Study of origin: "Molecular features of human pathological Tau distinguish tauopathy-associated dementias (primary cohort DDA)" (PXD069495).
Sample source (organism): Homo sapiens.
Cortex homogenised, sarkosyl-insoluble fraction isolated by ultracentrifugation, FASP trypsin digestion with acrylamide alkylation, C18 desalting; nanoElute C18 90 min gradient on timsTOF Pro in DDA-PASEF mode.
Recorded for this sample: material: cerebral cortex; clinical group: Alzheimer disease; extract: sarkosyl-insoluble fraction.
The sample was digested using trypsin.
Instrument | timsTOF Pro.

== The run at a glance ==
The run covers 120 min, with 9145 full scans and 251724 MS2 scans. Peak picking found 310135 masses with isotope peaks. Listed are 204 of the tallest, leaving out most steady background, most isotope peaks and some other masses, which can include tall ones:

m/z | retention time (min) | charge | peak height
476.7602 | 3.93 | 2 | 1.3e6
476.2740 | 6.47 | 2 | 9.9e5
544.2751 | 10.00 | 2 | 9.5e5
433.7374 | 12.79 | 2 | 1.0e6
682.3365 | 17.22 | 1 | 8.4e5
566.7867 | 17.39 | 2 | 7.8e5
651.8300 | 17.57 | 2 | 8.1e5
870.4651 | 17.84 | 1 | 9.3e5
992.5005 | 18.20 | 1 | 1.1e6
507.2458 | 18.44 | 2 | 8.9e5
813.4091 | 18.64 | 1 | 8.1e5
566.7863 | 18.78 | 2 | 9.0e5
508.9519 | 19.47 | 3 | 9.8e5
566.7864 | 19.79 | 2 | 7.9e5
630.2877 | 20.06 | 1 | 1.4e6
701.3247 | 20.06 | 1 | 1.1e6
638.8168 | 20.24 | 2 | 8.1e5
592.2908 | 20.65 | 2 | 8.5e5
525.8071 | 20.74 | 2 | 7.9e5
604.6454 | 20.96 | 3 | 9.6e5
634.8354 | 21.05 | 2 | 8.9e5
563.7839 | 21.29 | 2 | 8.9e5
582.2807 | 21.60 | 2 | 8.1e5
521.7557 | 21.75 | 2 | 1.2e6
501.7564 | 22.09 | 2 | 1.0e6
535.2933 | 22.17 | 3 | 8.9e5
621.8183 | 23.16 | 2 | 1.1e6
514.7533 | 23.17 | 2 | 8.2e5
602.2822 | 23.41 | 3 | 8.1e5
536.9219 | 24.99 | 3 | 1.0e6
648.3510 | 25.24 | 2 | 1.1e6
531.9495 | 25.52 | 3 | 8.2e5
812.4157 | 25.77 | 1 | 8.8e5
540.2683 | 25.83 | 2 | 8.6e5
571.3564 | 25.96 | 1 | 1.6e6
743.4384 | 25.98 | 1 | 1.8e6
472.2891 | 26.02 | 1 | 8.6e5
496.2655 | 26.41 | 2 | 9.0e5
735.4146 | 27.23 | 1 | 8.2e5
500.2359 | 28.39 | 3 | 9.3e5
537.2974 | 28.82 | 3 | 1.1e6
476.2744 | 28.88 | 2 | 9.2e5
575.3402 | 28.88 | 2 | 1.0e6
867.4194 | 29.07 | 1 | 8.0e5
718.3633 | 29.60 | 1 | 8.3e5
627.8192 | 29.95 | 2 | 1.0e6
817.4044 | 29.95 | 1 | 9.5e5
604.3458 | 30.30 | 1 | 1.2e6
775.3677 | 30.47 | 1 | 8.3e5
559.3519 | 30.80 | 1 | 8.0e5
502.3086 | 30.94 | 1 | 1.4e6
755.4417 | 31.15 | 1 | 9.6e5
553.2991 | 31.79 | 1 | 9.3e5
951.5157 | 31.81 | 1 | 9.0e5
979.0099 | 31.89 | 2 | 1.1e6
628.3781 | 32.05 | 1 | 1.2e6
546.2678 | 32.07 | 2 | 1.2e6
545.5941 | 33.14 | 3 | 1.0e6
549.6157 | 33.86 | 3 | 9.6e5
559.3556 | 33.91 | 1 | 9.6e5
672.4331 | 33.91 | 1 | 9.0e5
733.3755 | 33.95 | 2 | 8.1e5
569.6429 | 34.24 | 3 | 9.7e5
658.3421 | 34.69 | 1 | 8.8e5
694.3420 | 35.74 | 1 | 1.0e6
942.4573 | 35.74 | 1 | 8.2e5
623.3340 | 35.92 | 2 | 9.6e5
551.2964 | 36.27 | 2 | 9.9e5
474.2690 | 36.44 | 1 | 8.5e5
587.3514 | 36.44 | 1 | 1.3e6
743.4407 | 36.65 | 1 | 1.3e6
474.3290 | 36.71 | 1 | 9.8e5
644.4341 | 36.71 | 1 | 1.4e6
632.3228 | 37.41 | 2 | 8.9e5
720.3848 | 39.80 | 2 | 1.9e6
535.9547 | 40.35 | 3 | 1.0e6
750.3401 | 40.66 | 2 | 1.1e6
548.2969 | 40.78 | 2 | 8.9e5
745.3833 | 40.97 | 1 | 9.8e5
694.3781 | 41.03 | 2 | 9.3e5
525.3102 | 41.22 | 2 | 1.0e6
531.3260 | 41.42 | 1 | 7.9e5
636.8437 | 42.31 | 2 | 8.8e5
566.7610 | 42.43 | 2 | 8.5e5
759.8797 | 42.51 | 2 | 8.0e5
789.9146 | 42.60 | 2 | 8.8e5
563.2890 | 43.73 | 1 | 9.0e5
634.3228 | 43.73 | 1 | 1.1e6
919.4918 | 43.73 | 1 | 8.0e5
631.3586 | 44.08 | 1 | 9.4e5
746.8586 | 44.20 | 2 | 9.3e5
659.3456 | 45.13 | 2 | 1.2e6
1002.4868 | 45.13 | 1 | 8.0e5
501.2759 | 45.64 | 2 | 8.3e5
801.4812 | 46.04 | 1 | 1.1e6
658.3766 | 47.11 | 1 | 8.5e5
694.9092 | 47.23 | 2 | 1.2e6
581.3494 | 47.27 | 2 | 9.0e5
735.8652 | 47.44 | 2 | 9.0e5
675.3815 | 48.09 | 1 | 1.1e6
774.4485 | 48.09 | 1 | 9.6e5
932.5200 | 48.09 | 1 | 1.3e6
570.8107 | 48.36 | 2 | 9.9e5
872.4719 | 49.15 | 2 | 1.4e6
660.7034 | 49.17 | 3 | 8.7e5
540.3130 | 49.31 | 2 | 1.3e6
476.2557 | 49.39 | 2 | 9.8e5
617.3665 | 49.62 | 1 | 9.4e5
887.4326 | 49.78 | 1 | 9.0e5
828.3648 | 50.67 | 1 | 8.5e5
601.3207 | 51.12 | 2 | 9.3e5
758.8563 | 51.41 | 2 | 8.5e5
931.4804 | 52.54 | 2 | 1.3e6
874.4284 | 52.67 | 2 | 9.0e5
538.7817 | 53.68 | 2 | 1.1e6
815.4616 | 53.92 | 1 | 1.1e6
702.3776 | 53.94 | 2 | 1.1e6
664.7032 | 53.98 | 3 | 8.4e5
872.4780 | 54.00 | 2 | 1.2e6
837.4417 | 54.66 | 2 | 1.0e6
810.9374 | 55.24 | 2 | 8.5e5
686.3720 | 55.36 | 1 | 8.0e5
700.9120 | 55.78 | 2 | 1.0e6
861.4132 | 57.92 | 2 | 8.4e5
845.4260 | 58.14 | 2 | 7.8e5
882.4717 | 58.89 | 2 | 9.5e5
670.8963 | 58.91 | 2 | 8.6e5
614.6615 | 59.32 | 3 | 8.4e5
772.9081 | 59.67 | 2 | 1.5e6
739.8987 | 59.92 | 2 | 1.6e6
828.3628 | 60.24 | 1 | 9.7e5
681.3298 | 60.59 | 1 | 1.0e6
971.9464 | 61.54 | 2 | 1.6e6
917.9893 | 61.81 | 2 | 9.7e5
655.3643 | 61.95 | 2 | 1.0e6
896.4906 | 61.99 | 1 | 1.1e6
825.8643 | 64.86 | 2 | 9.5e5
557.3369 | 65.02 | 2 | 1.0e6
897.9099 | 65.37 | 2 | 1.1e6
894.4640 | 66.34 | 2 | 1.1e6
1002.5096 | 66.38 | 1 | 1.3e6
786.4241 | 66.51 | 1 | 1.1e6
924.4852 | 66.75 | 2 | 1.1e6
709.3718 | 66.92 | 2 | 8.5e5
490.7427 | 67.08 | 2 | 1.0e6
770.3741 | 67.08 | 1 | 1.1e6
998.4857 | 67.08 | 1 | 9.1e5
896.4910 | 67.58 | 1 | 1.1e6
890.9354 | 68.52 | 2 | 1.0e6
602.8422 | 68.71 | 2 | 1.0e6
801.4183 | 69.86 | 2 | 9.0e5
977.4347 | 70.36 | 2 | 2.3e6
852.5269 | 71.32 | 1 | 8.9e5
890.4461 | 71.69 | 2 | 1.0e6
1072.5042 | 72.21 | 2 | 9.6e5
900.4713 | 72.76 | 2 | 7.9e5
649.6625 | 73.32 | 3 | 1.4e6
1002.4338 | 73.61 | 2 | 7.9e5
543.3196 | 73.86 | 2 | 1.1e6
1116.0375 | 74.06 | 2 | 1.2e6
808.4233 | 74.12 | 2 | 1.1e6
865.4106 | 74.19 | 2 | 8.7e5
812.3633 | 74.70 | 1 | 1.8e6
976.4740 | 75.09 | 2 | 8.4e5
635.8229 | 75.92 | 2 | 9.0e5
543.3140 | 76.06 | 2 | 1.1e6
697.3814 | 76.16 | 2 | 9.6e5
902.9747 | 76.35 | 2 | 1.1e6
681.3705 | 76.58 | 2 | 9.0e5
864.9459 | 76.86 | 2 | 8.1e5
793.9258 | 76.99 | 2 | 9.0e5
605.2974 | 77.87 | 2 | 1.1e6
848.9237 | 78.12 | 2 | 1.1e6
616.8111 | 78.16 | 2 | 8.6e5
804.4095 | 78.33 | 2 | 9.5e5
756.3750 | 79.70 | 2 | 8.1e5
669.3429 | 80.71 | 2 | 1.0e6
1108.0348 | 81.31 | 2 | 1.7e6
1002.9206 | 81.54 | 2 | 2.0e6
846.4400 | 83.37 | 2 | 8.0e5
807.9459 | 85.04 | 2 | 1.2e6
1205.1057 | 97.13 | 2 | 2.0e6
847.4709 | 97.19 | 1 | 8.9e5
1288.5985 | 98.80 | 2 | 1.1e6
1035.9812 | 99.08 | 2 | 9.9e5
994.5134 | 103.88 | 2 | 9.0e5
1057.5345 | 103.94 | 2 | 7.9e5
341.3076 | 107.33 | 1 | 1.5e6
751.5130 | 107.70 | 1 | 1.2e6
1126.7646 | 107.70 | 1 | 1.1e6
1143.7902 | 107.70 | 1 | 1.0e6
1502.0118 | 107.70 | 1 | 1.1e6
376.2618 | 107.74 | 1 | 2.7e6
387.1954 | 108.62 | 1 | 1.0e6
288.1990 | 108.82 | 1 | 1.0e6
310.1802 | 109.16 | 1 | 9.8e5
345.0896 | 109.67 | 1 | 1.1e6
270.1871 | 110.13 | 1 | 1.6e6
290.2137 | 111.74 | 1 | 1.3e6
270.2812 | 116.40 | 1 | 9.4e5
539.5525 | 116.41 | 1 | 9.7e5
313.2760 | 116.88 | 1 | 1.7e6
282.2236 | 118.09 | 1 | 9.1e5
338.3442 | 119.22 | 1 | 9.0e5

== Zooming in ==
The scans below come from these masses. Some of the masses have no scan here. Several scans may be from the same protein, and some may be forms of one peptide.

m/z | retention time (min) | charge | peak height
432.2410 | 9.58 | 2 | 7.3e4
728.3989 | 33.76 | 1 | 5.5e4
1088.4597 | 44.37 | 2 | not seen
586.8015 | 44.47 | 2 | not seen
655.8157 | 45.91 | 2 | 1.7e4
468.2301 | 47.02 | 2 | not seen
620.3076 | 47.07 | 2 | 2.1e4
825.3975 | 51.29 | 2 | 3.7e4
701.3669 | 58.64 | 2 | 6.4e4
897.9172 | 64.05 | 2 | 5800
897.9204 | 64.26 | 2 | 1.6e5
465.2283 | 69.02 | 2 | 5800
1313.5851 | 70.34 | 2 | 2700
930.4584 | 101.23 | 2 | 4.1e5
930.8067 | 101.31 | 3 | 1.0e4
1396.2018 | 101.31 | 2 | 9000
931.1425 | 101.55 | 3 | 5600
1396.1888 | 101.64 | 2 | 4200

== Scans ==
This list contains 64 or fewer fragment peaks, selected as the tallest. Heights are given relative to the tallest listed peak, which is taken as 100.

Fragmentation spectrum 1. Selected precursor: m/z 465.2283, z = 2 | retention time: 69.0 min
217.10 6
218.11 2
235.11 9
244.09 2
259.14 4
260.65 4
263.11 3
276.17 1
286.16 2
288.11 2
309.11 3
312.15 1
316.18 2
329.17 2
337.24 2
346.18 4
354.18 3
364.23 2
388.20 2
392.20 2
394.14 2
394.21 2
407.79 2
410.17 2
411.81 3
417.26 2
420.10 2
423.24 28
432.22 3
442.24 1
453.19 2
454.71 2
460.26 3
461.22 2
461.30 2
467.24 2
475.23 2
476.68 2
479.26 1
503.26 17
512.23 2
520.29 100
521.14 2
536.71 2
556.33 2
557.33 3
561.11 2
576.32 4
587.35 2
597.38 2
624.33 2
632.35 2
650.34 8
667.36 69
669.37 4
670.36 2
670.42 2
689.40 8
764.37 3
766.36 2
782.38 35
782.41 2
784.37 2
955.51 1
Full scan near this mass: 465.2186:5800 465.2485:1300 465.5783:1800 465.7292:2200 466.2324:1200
Candidate peptides:
* FDFPFTR | 99%
Source protein: E3 ubiquitin-protein ligase UBR4 (UBR4, Q5T4S7)
Peaks accounted for: y4 = 520.29, y5 = 667.36, y6 = 782.38, y3 = 423.24, y4-NH3 = 503.26, a2 = 235.11, y5-NH3 = 650.34, y2-NH3 = 259.14, y4^2 = 260.65, int(PFT) = 346.18, y6-H2O = 764.37, b2 = 263.11, b3 = 410.17, y2 = 276.17

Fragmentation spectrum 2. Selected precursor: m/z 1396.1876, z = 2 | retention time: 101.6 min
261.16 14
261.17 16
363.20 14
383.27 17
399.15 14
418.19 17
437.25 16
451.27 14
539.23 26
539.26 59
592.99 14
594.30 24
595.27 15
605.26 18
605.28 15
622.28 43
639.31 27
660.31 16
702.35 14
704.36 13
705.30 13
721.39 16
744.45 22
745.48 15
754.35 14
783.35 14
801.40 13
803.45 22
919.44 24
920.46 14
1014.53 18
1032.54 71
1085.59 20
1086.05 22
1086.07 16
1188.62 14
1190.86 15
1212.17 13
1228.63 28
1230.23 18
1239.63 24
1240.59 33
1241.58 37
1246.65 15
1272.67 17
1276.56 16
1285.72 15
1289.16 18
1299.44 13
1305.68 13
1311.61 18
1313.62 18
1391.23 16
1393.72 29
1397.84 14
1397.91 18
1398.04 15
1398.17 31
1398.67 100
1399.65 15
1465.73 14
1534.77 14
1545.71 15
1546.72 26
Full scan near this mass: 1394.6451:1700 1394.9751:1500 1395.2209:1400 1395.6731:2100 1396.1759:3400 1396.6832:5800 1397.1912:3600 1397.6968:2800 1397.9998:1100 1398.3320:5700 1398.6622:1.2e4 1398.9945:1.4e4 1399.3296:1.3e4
Candidate peptides: none found

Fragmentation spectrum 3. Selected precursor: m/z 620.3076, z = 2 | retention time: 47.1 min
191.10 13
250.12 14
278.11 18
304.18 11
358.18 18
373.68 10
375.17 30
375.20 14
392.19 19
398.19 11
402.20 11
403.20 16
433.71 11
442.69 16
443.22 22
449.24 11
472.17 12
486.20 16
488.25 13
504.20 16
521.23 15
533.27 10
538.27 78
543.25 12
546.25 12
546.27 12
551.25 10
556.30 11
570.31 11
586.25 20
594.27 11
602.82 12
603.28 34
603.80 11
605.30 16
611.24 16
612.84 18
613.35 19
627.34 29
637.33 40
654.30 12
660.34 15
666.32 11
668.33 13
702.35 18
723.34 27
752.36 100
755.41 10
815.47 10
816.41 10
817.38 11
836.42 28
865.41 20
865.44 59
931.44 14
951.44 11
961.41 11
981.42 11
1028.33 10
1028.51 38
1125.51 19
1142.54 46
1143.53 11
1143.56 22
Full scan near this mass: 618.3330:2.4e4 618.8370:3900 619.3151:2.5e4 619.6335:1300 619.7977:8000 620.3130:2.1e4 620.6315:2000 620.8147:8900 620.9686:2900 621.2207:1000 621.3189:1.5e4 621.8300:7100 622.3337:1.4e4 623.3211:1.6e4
Candidate peptides:
* PNYLDVYNNK | 99%
Source protein: Protein phosphatase 3 catalytic subunit alpha (PPP3CA, Q08209) (or a close relative)
Peaks accounted for: y6 = 752.36, y4 = 538.27, y7 = 865.44, y9 = 1142.54, y5 = 637.33, y8 = 1028.51, b5 = 603.28, b3 = 375.17, b7 = 865.41, b5-NH3 = 586.25, y9-NH3 = 1125.51, int(NY) = 278.11, y3-NH3 = 358.18, b6 = 702.35, y4-NH3 = 521.23, int(NY-CO) = 250.12, y3 = 375.20, b4 = 488.25

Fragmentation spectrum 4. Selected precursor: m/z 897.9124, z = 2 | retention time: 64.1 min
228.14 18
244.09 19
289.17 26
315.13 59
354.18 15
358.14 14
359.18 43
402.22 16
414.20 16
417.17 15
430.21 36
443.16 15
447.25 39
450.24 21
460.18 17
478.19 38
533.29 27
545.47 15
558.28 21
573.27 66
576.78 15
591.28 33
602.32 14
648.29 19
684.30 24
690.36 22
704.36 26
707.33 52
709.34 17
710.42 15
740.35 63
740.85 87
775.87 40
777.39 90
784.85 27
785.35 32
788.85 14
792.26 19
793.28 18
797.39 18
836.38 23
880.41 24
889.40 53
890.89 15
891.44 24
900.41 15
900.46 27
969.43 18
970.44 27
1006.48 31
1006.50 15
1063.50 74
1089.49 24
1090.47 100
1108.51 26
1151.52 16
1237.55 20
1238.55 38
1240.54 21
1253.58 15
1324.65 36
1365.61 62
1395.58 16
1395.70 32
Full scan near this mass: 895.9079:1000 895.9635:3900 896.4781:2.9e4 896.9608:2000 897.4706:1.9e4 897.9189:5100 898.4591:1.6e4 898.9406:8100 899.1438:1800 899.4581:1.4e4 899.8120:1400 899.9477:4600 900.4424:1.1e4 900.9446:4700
Candidate peptides:
* AGVMAQC[Propionamide]GGLEC[Propionamide]MLNR | 99%
Source protein: E3 ubiquitin-protein ligase UBR4 (UBR4, Q5T4S7)
Peaks accounted for: y9 = 1063.50, y11 = 1365.61, prec-NH3^2 = 889.40, y5 = 707.33, b4 = 359.18, b5 = 430.21, y8 = 1006.48, y4 = 533.29, y2 = 289.17, y6 = 836.38, b6 = 558.28, y10 = 1237.55, b3 = 228.14, a5 = 402.22

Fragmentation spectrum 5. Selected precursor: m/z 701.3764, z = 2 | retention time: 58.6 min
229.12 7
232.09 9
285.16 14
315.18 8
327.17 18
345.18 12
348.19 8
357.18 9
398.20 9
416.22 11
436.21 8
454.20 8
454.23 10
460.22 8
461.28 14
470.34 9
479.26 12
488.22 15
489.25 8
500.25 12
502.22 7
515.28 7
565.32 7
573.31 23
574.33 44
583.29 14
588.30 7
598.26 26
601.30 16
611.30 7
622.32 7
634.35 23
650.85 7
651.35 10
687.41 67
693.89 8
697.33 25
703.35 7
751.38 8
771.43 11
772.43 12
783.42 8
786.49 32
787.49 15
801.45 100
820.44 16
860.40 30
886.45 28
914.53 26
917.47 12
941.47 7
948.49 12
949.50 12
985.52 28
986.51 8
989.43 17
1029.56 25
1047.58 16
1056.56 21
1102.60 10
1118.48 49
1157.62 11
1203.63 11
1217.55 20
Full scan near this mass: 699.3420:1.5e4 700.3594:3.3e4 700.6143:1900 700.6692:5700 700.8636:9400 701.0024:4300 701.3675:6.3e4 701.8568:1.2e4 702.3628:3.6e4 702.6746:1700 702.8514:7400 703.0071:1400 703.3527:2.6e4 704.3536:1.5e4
Candidate peptides:
* TPTGMLPSGVLSGGK | 99%
Source protein: Protein phosphatase 3 catalytic subunit alpha (PPP3CA, Q08209)
Peaks accounted for: y9 = 801.45, y10 = 914.53, a6 = 573.31, b6 = 601.30, b5 = 488.22, y5 = 461.28, b6-H2O = 583.29, y13 = 1203.63, y12 = 1102.60, y14^2+i = 651.35, b4 = 357.18, a5 = 460.22, y9-H2O = 783.42, y4 = 348.19, b10 = 941.47, y14^2 = 650.85

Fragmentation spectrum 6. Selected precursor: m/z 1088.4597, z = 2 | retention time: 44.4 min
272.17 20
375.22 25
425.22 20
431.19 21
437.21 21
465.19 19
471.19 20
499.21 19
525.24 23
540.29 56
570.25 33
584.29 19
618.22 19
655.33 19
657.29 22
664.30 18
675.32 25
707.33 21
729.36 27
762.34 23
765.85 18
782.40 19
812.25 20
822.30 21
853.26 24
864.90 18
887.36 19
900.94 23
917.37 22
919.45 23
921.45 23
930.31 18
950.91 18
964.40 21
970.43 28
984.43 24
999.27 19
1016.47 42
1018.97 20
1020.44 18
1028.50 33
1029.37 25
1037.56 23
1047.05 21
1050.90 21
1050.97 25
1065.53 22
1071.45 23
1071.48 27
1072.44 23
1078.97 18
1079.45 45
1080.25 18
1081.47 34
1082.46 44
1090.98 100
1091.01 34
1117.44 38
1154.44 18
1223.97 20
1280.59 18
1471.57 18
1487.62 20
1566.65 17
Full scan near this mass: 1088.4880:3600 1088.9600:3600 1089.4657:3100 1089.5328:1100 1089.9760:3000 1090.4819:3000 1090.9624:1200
Candidate peptides:
* HTGC[Propionamide]C[Propionamide]GDNDPIDVC[Propionamide]EIGSK | 60%
Source protein: Inorganic pyrophosphatase (PPA1, Q15181), if the peptide is right
Peaks accounted for: prec-H2O^2 = 1079.45, y8 = 921.45, y6 = 707.33, b14^2 = 822.30, b8 = 930.31

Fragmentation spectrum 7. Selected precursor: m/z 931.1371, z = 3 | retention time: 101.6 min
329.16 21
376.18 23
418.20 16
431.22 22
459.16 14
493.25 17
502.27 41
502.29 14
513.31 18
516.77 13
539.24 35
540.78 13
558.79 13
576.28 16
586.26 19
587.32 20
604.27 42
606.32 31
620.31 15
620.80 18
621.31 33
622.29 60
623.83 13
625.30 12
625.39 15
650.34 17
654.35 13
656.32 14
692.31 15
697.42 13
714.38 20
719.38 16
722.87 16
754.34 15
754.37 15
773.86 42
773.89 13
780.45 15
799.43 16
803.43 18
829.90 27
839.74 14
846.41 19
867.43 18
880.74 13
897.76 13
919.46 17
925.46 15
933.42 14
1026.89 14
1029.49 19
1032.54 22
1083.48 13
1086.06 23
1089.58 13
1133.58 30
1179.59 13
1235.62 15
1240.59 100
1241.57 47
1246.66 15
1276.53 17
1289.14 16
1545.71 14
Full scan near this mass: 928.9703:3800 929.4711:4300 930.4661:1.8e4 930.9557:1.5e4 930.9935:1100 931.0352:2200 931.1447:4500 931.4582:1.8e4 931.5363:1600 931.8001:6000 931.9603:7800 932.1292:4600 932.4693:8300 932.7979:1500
Candidate peptides:
* SQTTGFPSLITIFSAPNYLDVYNN[Deamidated]K | 35%
* SQTTGFPSLITIFSAPNYLDVYN[Deamidated]NK | 25%
Source protein: Protein phosphatase 3 catalytic subunit alpha (PPP3CA, Q08209) (or a close relative), if the peptide is right
Peaks accounted for, assuming the first: y10 = 1240.59, b6 = 622.29, b6-H2O = 604.27, y4 = 539.24, b11 = 1133.58, y14^2 = 829.90, y3 = 376.18, b10 = 1032.54, y8 = 1029.49, y10^2 = 620.80, b9 = 919.46, b4 = 418.20, b12 = 1246.66, prec-NH3^3 = 925.46, y13 = 1545.71, y11^2 = 656.32

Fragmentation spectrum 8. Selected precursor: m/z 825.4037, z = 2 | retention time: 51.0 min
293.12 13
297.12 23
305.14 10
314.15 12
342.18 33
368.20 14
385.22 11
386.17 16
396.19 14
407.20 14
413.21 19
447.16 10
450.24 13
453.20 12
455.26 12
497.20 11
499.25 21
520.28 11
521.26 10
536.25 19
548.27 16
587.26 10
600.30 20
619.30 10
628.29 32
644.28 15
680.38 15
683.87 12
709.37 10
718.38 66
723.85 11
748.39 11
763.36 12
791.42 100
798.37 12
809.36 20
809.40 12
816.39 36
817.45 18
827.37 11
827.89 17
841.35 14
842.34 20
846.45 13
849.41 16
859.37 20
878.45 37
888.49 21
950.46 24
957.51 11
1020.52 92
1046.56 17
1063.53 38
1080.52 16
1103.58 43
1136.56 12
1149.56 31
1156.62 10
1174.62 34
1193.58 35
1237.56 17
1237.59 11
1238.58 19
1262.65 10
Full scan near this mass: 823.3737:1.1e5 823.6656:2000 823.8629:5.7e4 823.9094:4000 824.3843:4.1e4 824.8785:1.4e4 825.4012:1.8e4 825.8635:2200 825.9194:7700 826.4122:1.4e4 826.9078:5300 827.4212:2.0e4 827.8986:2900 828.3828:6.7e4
Candidate peptides:
* QGQVC[Propionamide]GQSPPFQFR | 99%
Source protein: Calcium-binding and coiled-coil domain-containing protein 1 (CALCOCO1, Q9P1Z2)
Peaks accounted for: y6 = 791.42, y9 = 1063.53, y7 = 878.45, prec-H2O^2 = 816.39, b3-NH3 = 297.12, b8-NH3 = 842.34, b8 = 859.37, b4 = 413.21, b6 = 644.28, b8-H2O = 841.35, b4-NH3 = 396.19, y3 = 450.24, b3 = 314.15, y12-H2O^2 = 723.85, y10 = 1237.59, a4 = 385.22, int(C[Propionamide]GQS) = 447.16, b5 = 587.26, y10^2 = 619.30
Probable co-eluting peptide: VNQIGSVTESIQAC[Propionamide]K, 2+, precursor 824.42. Ions: b3 = 342.18, b4 = 455.26, y7 = 849.41, y8 = 950.46, y10 = 1136.56, y11 = 1193.58

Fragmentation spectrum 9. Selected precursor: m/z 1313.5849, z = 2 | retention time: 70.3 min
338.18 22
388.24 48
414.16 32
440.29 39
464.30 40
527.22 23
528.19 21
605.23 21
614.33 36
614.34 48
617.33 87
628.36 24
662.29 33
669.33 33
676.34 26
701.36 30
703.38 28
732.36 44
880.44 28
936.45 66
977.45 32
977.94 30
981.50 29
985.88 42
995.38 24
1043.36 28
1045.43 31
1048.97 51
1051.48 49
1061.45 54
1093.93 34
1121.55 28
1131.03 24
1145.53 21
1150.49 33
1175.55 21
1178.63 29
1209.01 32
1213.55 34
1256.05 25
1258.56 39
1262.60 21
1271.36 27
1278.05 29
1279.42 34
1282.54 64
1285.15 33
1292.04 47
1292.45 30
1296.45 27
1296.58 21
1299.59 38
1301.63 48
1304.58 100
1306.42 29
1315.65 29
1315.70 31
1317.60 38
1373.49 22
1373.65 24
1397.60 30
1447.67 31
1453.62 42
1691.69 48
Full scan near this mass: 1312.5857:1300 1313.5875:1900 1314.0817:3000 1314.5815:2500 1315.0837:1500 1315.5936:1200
Candidate peptides:
* VLNIC[Propionamide]SDDELGSEEDGFDGATAAAR | 90%
Source protein: Protein phosphatase 3 catalytic subunit alpha (PPP3CA, Q08209)
Peaks accounted for: prec-H2O^2 = 1304.58, y7 = 617.33, y10 = 936.45, y11 = 1051.48, y4 = 388.24, y8 = 732.36, y15 = 1453.62, b4 = 440.29, b12-H2O = 1299.59, b12 = 1317.60, b5 = 614.33, b11-NH3 = 1213.55, y21^2 = 1093.93, y22^2 = 1150.49, b6 = 701.36

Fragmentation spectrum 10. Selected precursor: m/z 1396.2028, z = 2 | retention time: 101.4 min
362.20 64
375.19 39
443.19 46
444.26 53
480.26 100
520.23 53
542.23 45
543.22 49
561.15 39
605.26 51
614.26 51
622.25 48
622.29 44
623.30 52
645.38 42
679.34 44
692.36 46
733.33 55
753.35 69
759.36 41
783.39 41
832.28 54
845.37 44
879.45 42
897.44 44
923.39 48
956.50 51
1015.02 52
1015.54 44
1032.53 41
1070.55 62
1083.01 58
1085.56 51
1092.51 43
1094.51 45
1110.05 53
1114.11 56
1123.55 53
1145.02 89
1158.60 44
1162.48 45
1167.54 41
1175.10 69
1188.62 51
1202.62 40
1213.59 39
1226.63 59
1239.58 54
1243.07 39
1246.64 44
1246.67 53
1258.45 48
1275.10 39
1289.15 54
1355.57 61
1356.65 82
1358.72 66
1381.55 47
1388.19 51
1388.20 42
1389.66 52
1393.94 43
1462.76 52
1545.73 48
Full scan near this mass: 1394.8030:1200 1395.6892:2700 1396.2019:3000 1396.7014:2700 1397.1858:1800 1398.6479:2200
Candidate peptides: no confident match

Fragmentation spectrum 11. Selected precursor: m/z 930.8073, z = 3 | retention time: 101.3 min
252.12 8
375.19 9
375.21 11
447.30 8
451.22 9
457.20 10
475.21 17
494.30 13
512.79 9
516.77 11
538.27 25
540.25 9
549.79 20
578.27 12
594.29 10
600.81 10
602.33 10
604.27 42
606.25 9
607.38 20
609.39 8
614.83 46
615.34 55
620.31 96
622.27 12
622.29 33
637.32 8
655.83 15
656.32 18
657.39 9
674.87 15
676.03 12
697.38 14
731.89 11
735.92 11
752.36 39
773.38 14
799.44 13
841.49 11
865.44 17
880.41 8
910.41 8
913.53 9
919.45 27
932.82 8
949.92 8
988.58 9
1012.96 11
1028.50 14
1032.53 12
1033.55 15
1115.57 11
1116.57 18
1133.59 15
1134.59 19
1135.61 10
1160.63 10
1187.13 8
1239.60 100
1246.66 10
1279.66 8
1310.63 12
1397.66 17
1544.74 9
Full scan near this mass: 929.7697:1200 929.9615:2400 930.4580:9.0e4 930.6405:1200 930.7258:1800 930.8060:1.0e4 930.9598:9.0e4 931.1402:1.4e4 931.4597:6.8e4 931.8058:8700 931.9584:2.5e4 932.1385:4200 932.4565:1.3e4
Against scan 3, the neutral mass is about 1550.80 Da heavier. Recurring here: that scan's y3, y4, y5, y6, y7 and y8.
Candidate peptides:
* SQTTGFPSLITIFSAPNYLDVYNNK | 99%
Source protein: Protein phosphatase 3 catalytic subunit alpha (PPP3CA, Q08209) (or a close relative)
Peaks accounted for: y10 = 1239.60, y10^2 = 620.31, b6-H2O = 604.27, y6 = 752.36, b6 = 622.29, b9 = 919.45, y4 = 538.27, b11+i = 1134.59, b11-NH3 = 1116.57, y7 = 865.44, y12 = 1397.66, b5 = 475.21, y11^2 = 655.83, b11 = 1133.59, y8 = 1028.50, y11 = 1310.63, b10 = 1032.53, b11-H2O = 1115.57, b5-H2O = 457.20, a6 = 594.29, b12 = 1246.66, y13 = 1544.74, y3 = 375.19, y21^2 = 1187.13, y5 = 637.32, y23-NH3^2 = 1279.66

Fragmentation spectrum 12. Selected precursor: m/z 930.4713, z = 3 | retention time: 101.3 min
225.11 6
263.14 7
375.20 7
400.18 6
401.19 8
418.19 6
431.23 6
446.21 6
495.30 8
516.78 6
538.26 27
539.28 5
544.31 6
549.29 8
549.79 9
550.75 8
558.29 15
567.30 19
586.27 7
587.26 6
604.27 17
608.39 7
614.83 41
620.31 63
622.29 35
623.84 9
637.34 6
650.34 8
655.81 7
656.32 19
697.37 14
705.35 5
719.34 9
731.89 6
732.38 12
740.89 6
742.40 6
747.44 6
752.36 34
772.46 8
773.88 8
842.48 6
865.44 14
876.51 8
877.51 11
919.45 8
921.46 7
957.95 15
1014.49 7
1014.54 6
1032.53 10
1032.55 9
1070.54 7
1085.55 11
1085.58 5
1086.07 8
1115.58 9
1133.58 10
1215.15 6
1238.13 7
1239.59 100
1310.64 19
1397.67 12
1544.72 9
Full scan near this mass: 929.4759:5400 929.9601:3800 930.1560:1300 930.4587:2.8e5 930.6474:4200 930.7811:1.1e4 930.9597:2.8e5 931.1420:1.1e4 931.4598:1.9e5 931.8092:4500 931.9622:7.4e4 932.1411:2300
Candidate peptides:
* GHWANPDLASSLQYEMLLLTDSISK | 60%
Source protein: E3 ubiquitin-protein ligase UBR4 (UBR4, Q5T4S7), if the peptide is right
Peaks accounted for: y5 = 549.29, y9^2 = 495.30, y8 = 876.51, y6 = 650.34, b19^2 = 1070.54, b8^2 = 446.21
Probable co-eluting peptide: SQTTGFPSLITIFSAPNYLDVYNNK, 3+, precursor 930.80. Ions: y3 = 375.20, y4 = 538.26, b6 = 622.29, y5 = 637.34, b7 = 719.34, y6 = 752.36, b9 = 919.45, b10 = 1032.55, y11 = 1310.64, y12 = 1397.67

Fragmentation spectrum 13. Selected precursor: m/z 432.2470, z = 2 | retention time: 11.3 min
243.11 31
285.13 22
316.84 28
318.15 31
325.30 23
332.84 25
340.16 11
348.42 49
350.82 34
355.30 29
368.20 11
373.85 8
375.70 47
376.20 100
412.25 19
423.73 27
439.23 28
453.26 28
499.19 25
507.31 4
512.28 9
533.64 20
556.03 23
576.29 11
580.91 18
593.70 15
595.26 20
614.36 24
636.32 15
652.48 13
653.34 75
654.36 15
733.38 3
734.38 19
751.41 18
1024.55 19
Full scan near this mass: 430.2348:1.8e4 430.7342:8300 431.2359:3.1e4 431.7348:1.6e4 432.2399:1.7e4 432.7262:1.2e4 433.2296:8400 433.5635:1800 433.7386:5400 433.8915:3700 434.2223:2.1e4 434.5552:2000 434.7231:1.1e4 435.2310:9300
Candidate peptides:
* IPNGGHIR | 98%
Source protein: E3 ubiquitin-protein ligase UBR4 (UBR4, Q5T4S7)
Peaks accounted for: y6 = 653.34, y7^2 = 375.70, b5 = 439.23, prec-NH3^2 = 423.73, y6-NH3 = 636.32, b6 = 576.29, y7-NH3 = 733.38

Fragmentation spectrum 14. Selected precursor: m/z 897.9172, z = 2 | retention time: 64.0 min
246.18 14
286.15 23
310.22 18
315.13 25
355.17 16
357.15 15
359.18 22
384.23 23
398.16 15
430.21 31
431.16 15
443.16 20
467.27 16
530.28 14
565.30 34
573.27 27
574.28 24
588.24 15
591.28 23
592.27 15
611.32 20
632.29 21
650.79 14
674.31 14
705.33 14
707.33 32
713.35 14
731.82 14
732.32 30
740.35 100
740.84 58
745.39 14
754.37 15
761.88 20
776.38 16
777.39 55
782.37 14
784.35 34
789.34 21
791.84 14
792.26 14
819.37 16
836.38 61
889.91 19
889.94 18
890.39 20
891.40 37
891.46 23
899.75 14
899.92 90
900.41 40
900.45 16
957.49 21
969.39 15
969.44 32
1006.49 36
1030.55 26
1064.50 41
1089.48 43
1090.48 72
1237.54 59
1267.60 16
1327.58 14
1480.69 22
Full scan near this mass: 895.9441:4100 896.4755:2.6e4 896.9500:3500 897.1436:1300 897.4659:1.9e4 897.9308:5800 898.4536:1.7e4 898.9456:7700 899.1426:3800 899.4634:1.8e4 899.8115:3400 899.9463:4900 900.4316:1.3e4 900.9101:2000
The same precursor as scan 4 and at about the same time. Recurring here: scan 4's b4, b5, y5, y6, y8 and y10.
Candidate peptides:
* AGVMAQC[Propionamide]GGLEC[Propionamide]MLNR | 99%
Source protein: E3 ubiquitin-protein ligase UBR4 (UBR4, Q5T4S7)
Peaks accounted for: y6 = 836.38, y10 = 1237.54, y8 = 1006.49, y13^2 = 784.35, y5 = 707.33, b5 = 430.21, b7 = 732.32, b4 = 359.18, b8 = 789.34, y11-H2O^2 = 674.31

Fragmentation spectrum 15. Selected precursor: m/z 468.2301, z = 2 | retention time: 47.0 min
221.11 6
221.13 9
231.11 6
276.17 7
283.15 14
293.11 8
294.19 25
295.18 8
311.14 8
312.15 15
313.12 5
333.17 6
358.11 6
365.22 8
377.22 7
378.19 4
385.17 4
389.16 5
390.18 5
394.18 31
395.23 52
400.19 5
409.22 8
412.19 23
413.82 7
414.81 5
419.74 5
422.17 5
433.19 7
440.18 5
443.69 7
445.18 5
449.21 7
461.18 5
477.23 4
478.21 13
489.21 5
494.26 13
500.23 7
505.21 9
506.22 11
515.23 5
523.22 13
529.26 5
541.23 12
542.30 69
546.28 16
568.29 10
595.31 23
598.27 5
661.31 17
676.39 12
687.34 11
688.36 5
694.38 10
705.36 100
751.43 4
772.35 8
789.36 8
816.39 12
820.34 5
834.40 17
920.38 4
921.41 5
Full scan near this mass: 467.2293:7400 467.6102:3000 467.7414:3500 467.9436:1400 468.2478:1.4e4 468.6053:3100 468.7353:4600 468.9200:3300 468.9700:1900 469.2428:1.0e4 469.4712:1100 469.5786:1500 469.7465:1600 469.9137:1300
Candidate peptides:
* TEYFTFK | 99%
Source protein: Protein phosphatase 3 catalytic subunit alpha (PPP3CA, Q08209) (or a close relative)
Peaks accounted for: y5 = 705.36, y4 = 542.30, y3 = 395.23, y2 = 294.19, y6 = 834.40, b4-H2O = 523.22, b4 = 541.23, y6-H2O = 816.39, y5-H2O = 687.34, b6 = 789.36, y2-H2O = 276.17, y3-H2O = 377.22, int(EYF) = 440.18, int(EYF-H2O) = 422.17

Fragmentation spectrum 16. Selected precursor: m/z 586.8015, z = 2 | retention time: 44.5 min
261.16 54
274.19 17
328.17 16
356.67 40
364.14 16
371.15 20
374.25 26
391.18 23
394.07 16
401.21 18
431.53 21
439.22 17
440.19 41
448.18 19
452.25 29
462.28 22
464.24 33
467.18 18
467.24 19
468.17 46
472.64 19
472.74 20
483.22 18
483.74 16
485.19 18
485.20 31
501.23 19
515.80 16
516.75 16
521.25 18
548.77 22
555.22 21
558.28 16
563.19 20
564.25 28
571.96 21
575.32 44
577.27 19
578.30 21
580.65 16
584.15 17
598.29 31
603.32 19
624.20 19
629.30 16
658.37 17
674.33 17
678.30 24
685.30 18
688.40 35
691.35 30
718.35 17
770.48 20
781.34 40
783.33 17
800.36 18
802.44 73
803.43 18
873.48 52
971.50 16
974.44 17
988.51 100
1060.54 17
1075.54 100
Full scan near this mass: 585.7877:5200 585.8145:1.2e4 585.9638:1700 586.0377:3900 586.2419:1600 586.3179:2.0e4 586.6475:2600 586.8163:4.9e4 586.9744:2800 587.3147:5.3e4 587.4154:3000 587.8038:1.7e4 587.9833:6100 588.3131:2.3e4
Candidate peptides:
* PSDANLNSINK | 99%
Source protein: Protein phosphatase 3 catalytic subunit alpha (PPP3CA, Q08209)
Peaks accounted for: y10 = 1075.54, y9 = 988.51, y7 = 802.44, y2 = 261.16, y8 = 873.48, b5-NH3 = 468.17, y5 = 575.32, b8-H2O = 781.34, y6 = 688.40, b6 = 598.29, y3 = 374.25, b4 = 371.15, b5-H2O = 467.18, b5 = 485.19, y5-NH3 = 558.28

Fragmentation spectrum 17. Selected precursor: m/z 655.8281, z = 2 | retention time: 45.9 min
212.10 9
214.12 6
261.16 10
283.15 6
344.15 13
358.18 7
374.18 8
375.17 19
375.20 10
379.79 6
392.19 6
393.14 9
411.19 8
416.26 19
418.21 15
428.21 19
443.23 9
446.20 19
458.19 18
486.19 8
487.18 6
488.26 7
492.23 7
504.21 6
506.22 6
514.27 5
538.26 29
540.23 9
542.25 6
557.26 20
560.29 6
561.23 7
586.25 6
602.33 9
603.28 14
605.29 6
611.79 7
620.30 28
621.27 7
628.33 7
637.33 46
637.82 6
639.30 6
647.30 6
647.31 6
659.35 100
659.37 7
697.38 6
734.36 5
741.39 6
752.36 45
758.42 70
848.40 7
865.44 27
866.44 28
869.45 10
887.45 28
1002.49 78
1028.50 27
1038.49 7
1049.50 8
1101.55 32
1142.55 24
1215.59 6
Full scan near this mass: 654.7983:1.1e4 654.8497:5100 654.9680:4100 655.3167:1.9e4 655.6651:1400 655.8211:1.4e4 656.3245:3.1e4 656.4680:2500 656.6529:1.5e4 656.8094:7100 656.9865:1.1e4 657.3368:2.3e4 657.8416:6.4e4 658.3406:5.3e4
Relative to scan 3, this peptide measures about 71.04 Da heavier. Shared peaks include scan 3's y3, y4, y5, y6, y7, y8 and y9. Moved by the same mass: scan 3's b3 to 446.20 (b4 here).
Candidate peptides:
* APNYLDVYNNK | 99%
Source protein: Protein phosphatase 3 catalytic subunit alpha (PPP3CA, Q08209) (or a close relative)
Peaks accounted for: y5 = 637.33, y6 = 752.36, y4 = 538.26, y7+i = 866.44, y10^2 = 620.30, y7 = 865.44, y8 = 1028.50, y9 = 1142.55, int(PNY) = 375.17, b4 = 446.20, int(PNYLD) = 603.28, y3 = 375.20, y2 = 261.16, y3-NH3 = 358.18, y10-NH3^2 = 611.79, int(NYLD) = 506.22, prec-NH3^2 = 647.31

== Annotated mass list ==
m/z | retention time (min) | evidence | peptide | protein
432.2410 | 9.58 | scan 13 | IPNGGHIR | UBR4
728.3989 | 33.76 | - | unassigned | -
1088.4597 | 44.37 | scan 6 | HTGC[Propionamide]C[Propionamide]GDNDPIDVC[Propionamide]EIGSK (uncertain) | PPA1, if the peptide is right
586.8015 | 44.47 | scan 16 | PSDANLNSINK | PPP3CA
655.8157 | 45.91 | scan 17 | APNYLDVYNNK | PPP3CA (or a close relative)
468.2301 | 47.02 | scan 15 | TEYFTFK | PPP3CA (or a close relative)
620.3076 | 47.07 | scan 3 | PNYLDVYNNK | PPP3CA (or a close relative)
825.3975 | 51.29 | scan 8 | QGQVC[Propionamide]GQSPPFQFR | CALCOCO1
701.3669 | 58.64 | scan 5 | TPTGMLPSGVLSGGK | PPP3CA
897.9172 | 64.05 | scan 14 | AGVMAQC[Propionamide]GGLEC[Propionamide]MLNR | UBR4
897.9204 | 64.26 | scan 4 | AGVMAQC[Propionamide]GGLEC[Propionamide]MLNR | UBR4
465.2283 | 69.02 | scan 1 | FDFPFTR | UBR4
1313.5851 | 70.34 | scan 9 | VLNIC[Propionamide]SDDELGSEEDGFDGATAAAR | PPP3CA
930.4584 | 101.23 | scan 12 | GHWANPDLASSLQYEMLLLTDSISK (uncertain) | UBR4, if the peptide is right
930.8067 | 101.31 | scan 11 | SQTTGFPSLITIFSAPNYLDVYNNK | PPP3CA (or a close relative)
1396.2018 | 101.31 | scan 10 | unassigned | -
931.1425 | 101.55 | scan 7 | SQTTGFPSLITIFSAPNYLDVYNN[Deamidated]K (only a guess) | PPP3CA (or a close relative), if the peptide is right
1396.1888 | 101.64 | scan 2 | unassigned | -

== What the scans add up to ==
- Scans 1, 4, 13 and 14: 3 peptides of E3 ubiquitin-protein ligase UBR4 (UBR4, Q5T4S7). These scans cover residues 2385-2391, 2746-2753 and 4476-4491 of its 5183 residues. Scan 12 may belong here too.
- Scans 3, 5, 9, 11, 15, 16 and 17: 7 peptides of Protein phosphatase 3 catalytic subunit alpha (PPP3CA, Q08209). These scans cover residues 157-163, 294-318, 368-392, 427-441 and 491-501 of its 521 residues. 4 of the peptides could also come from a close relative. Scan 7 may belong here too.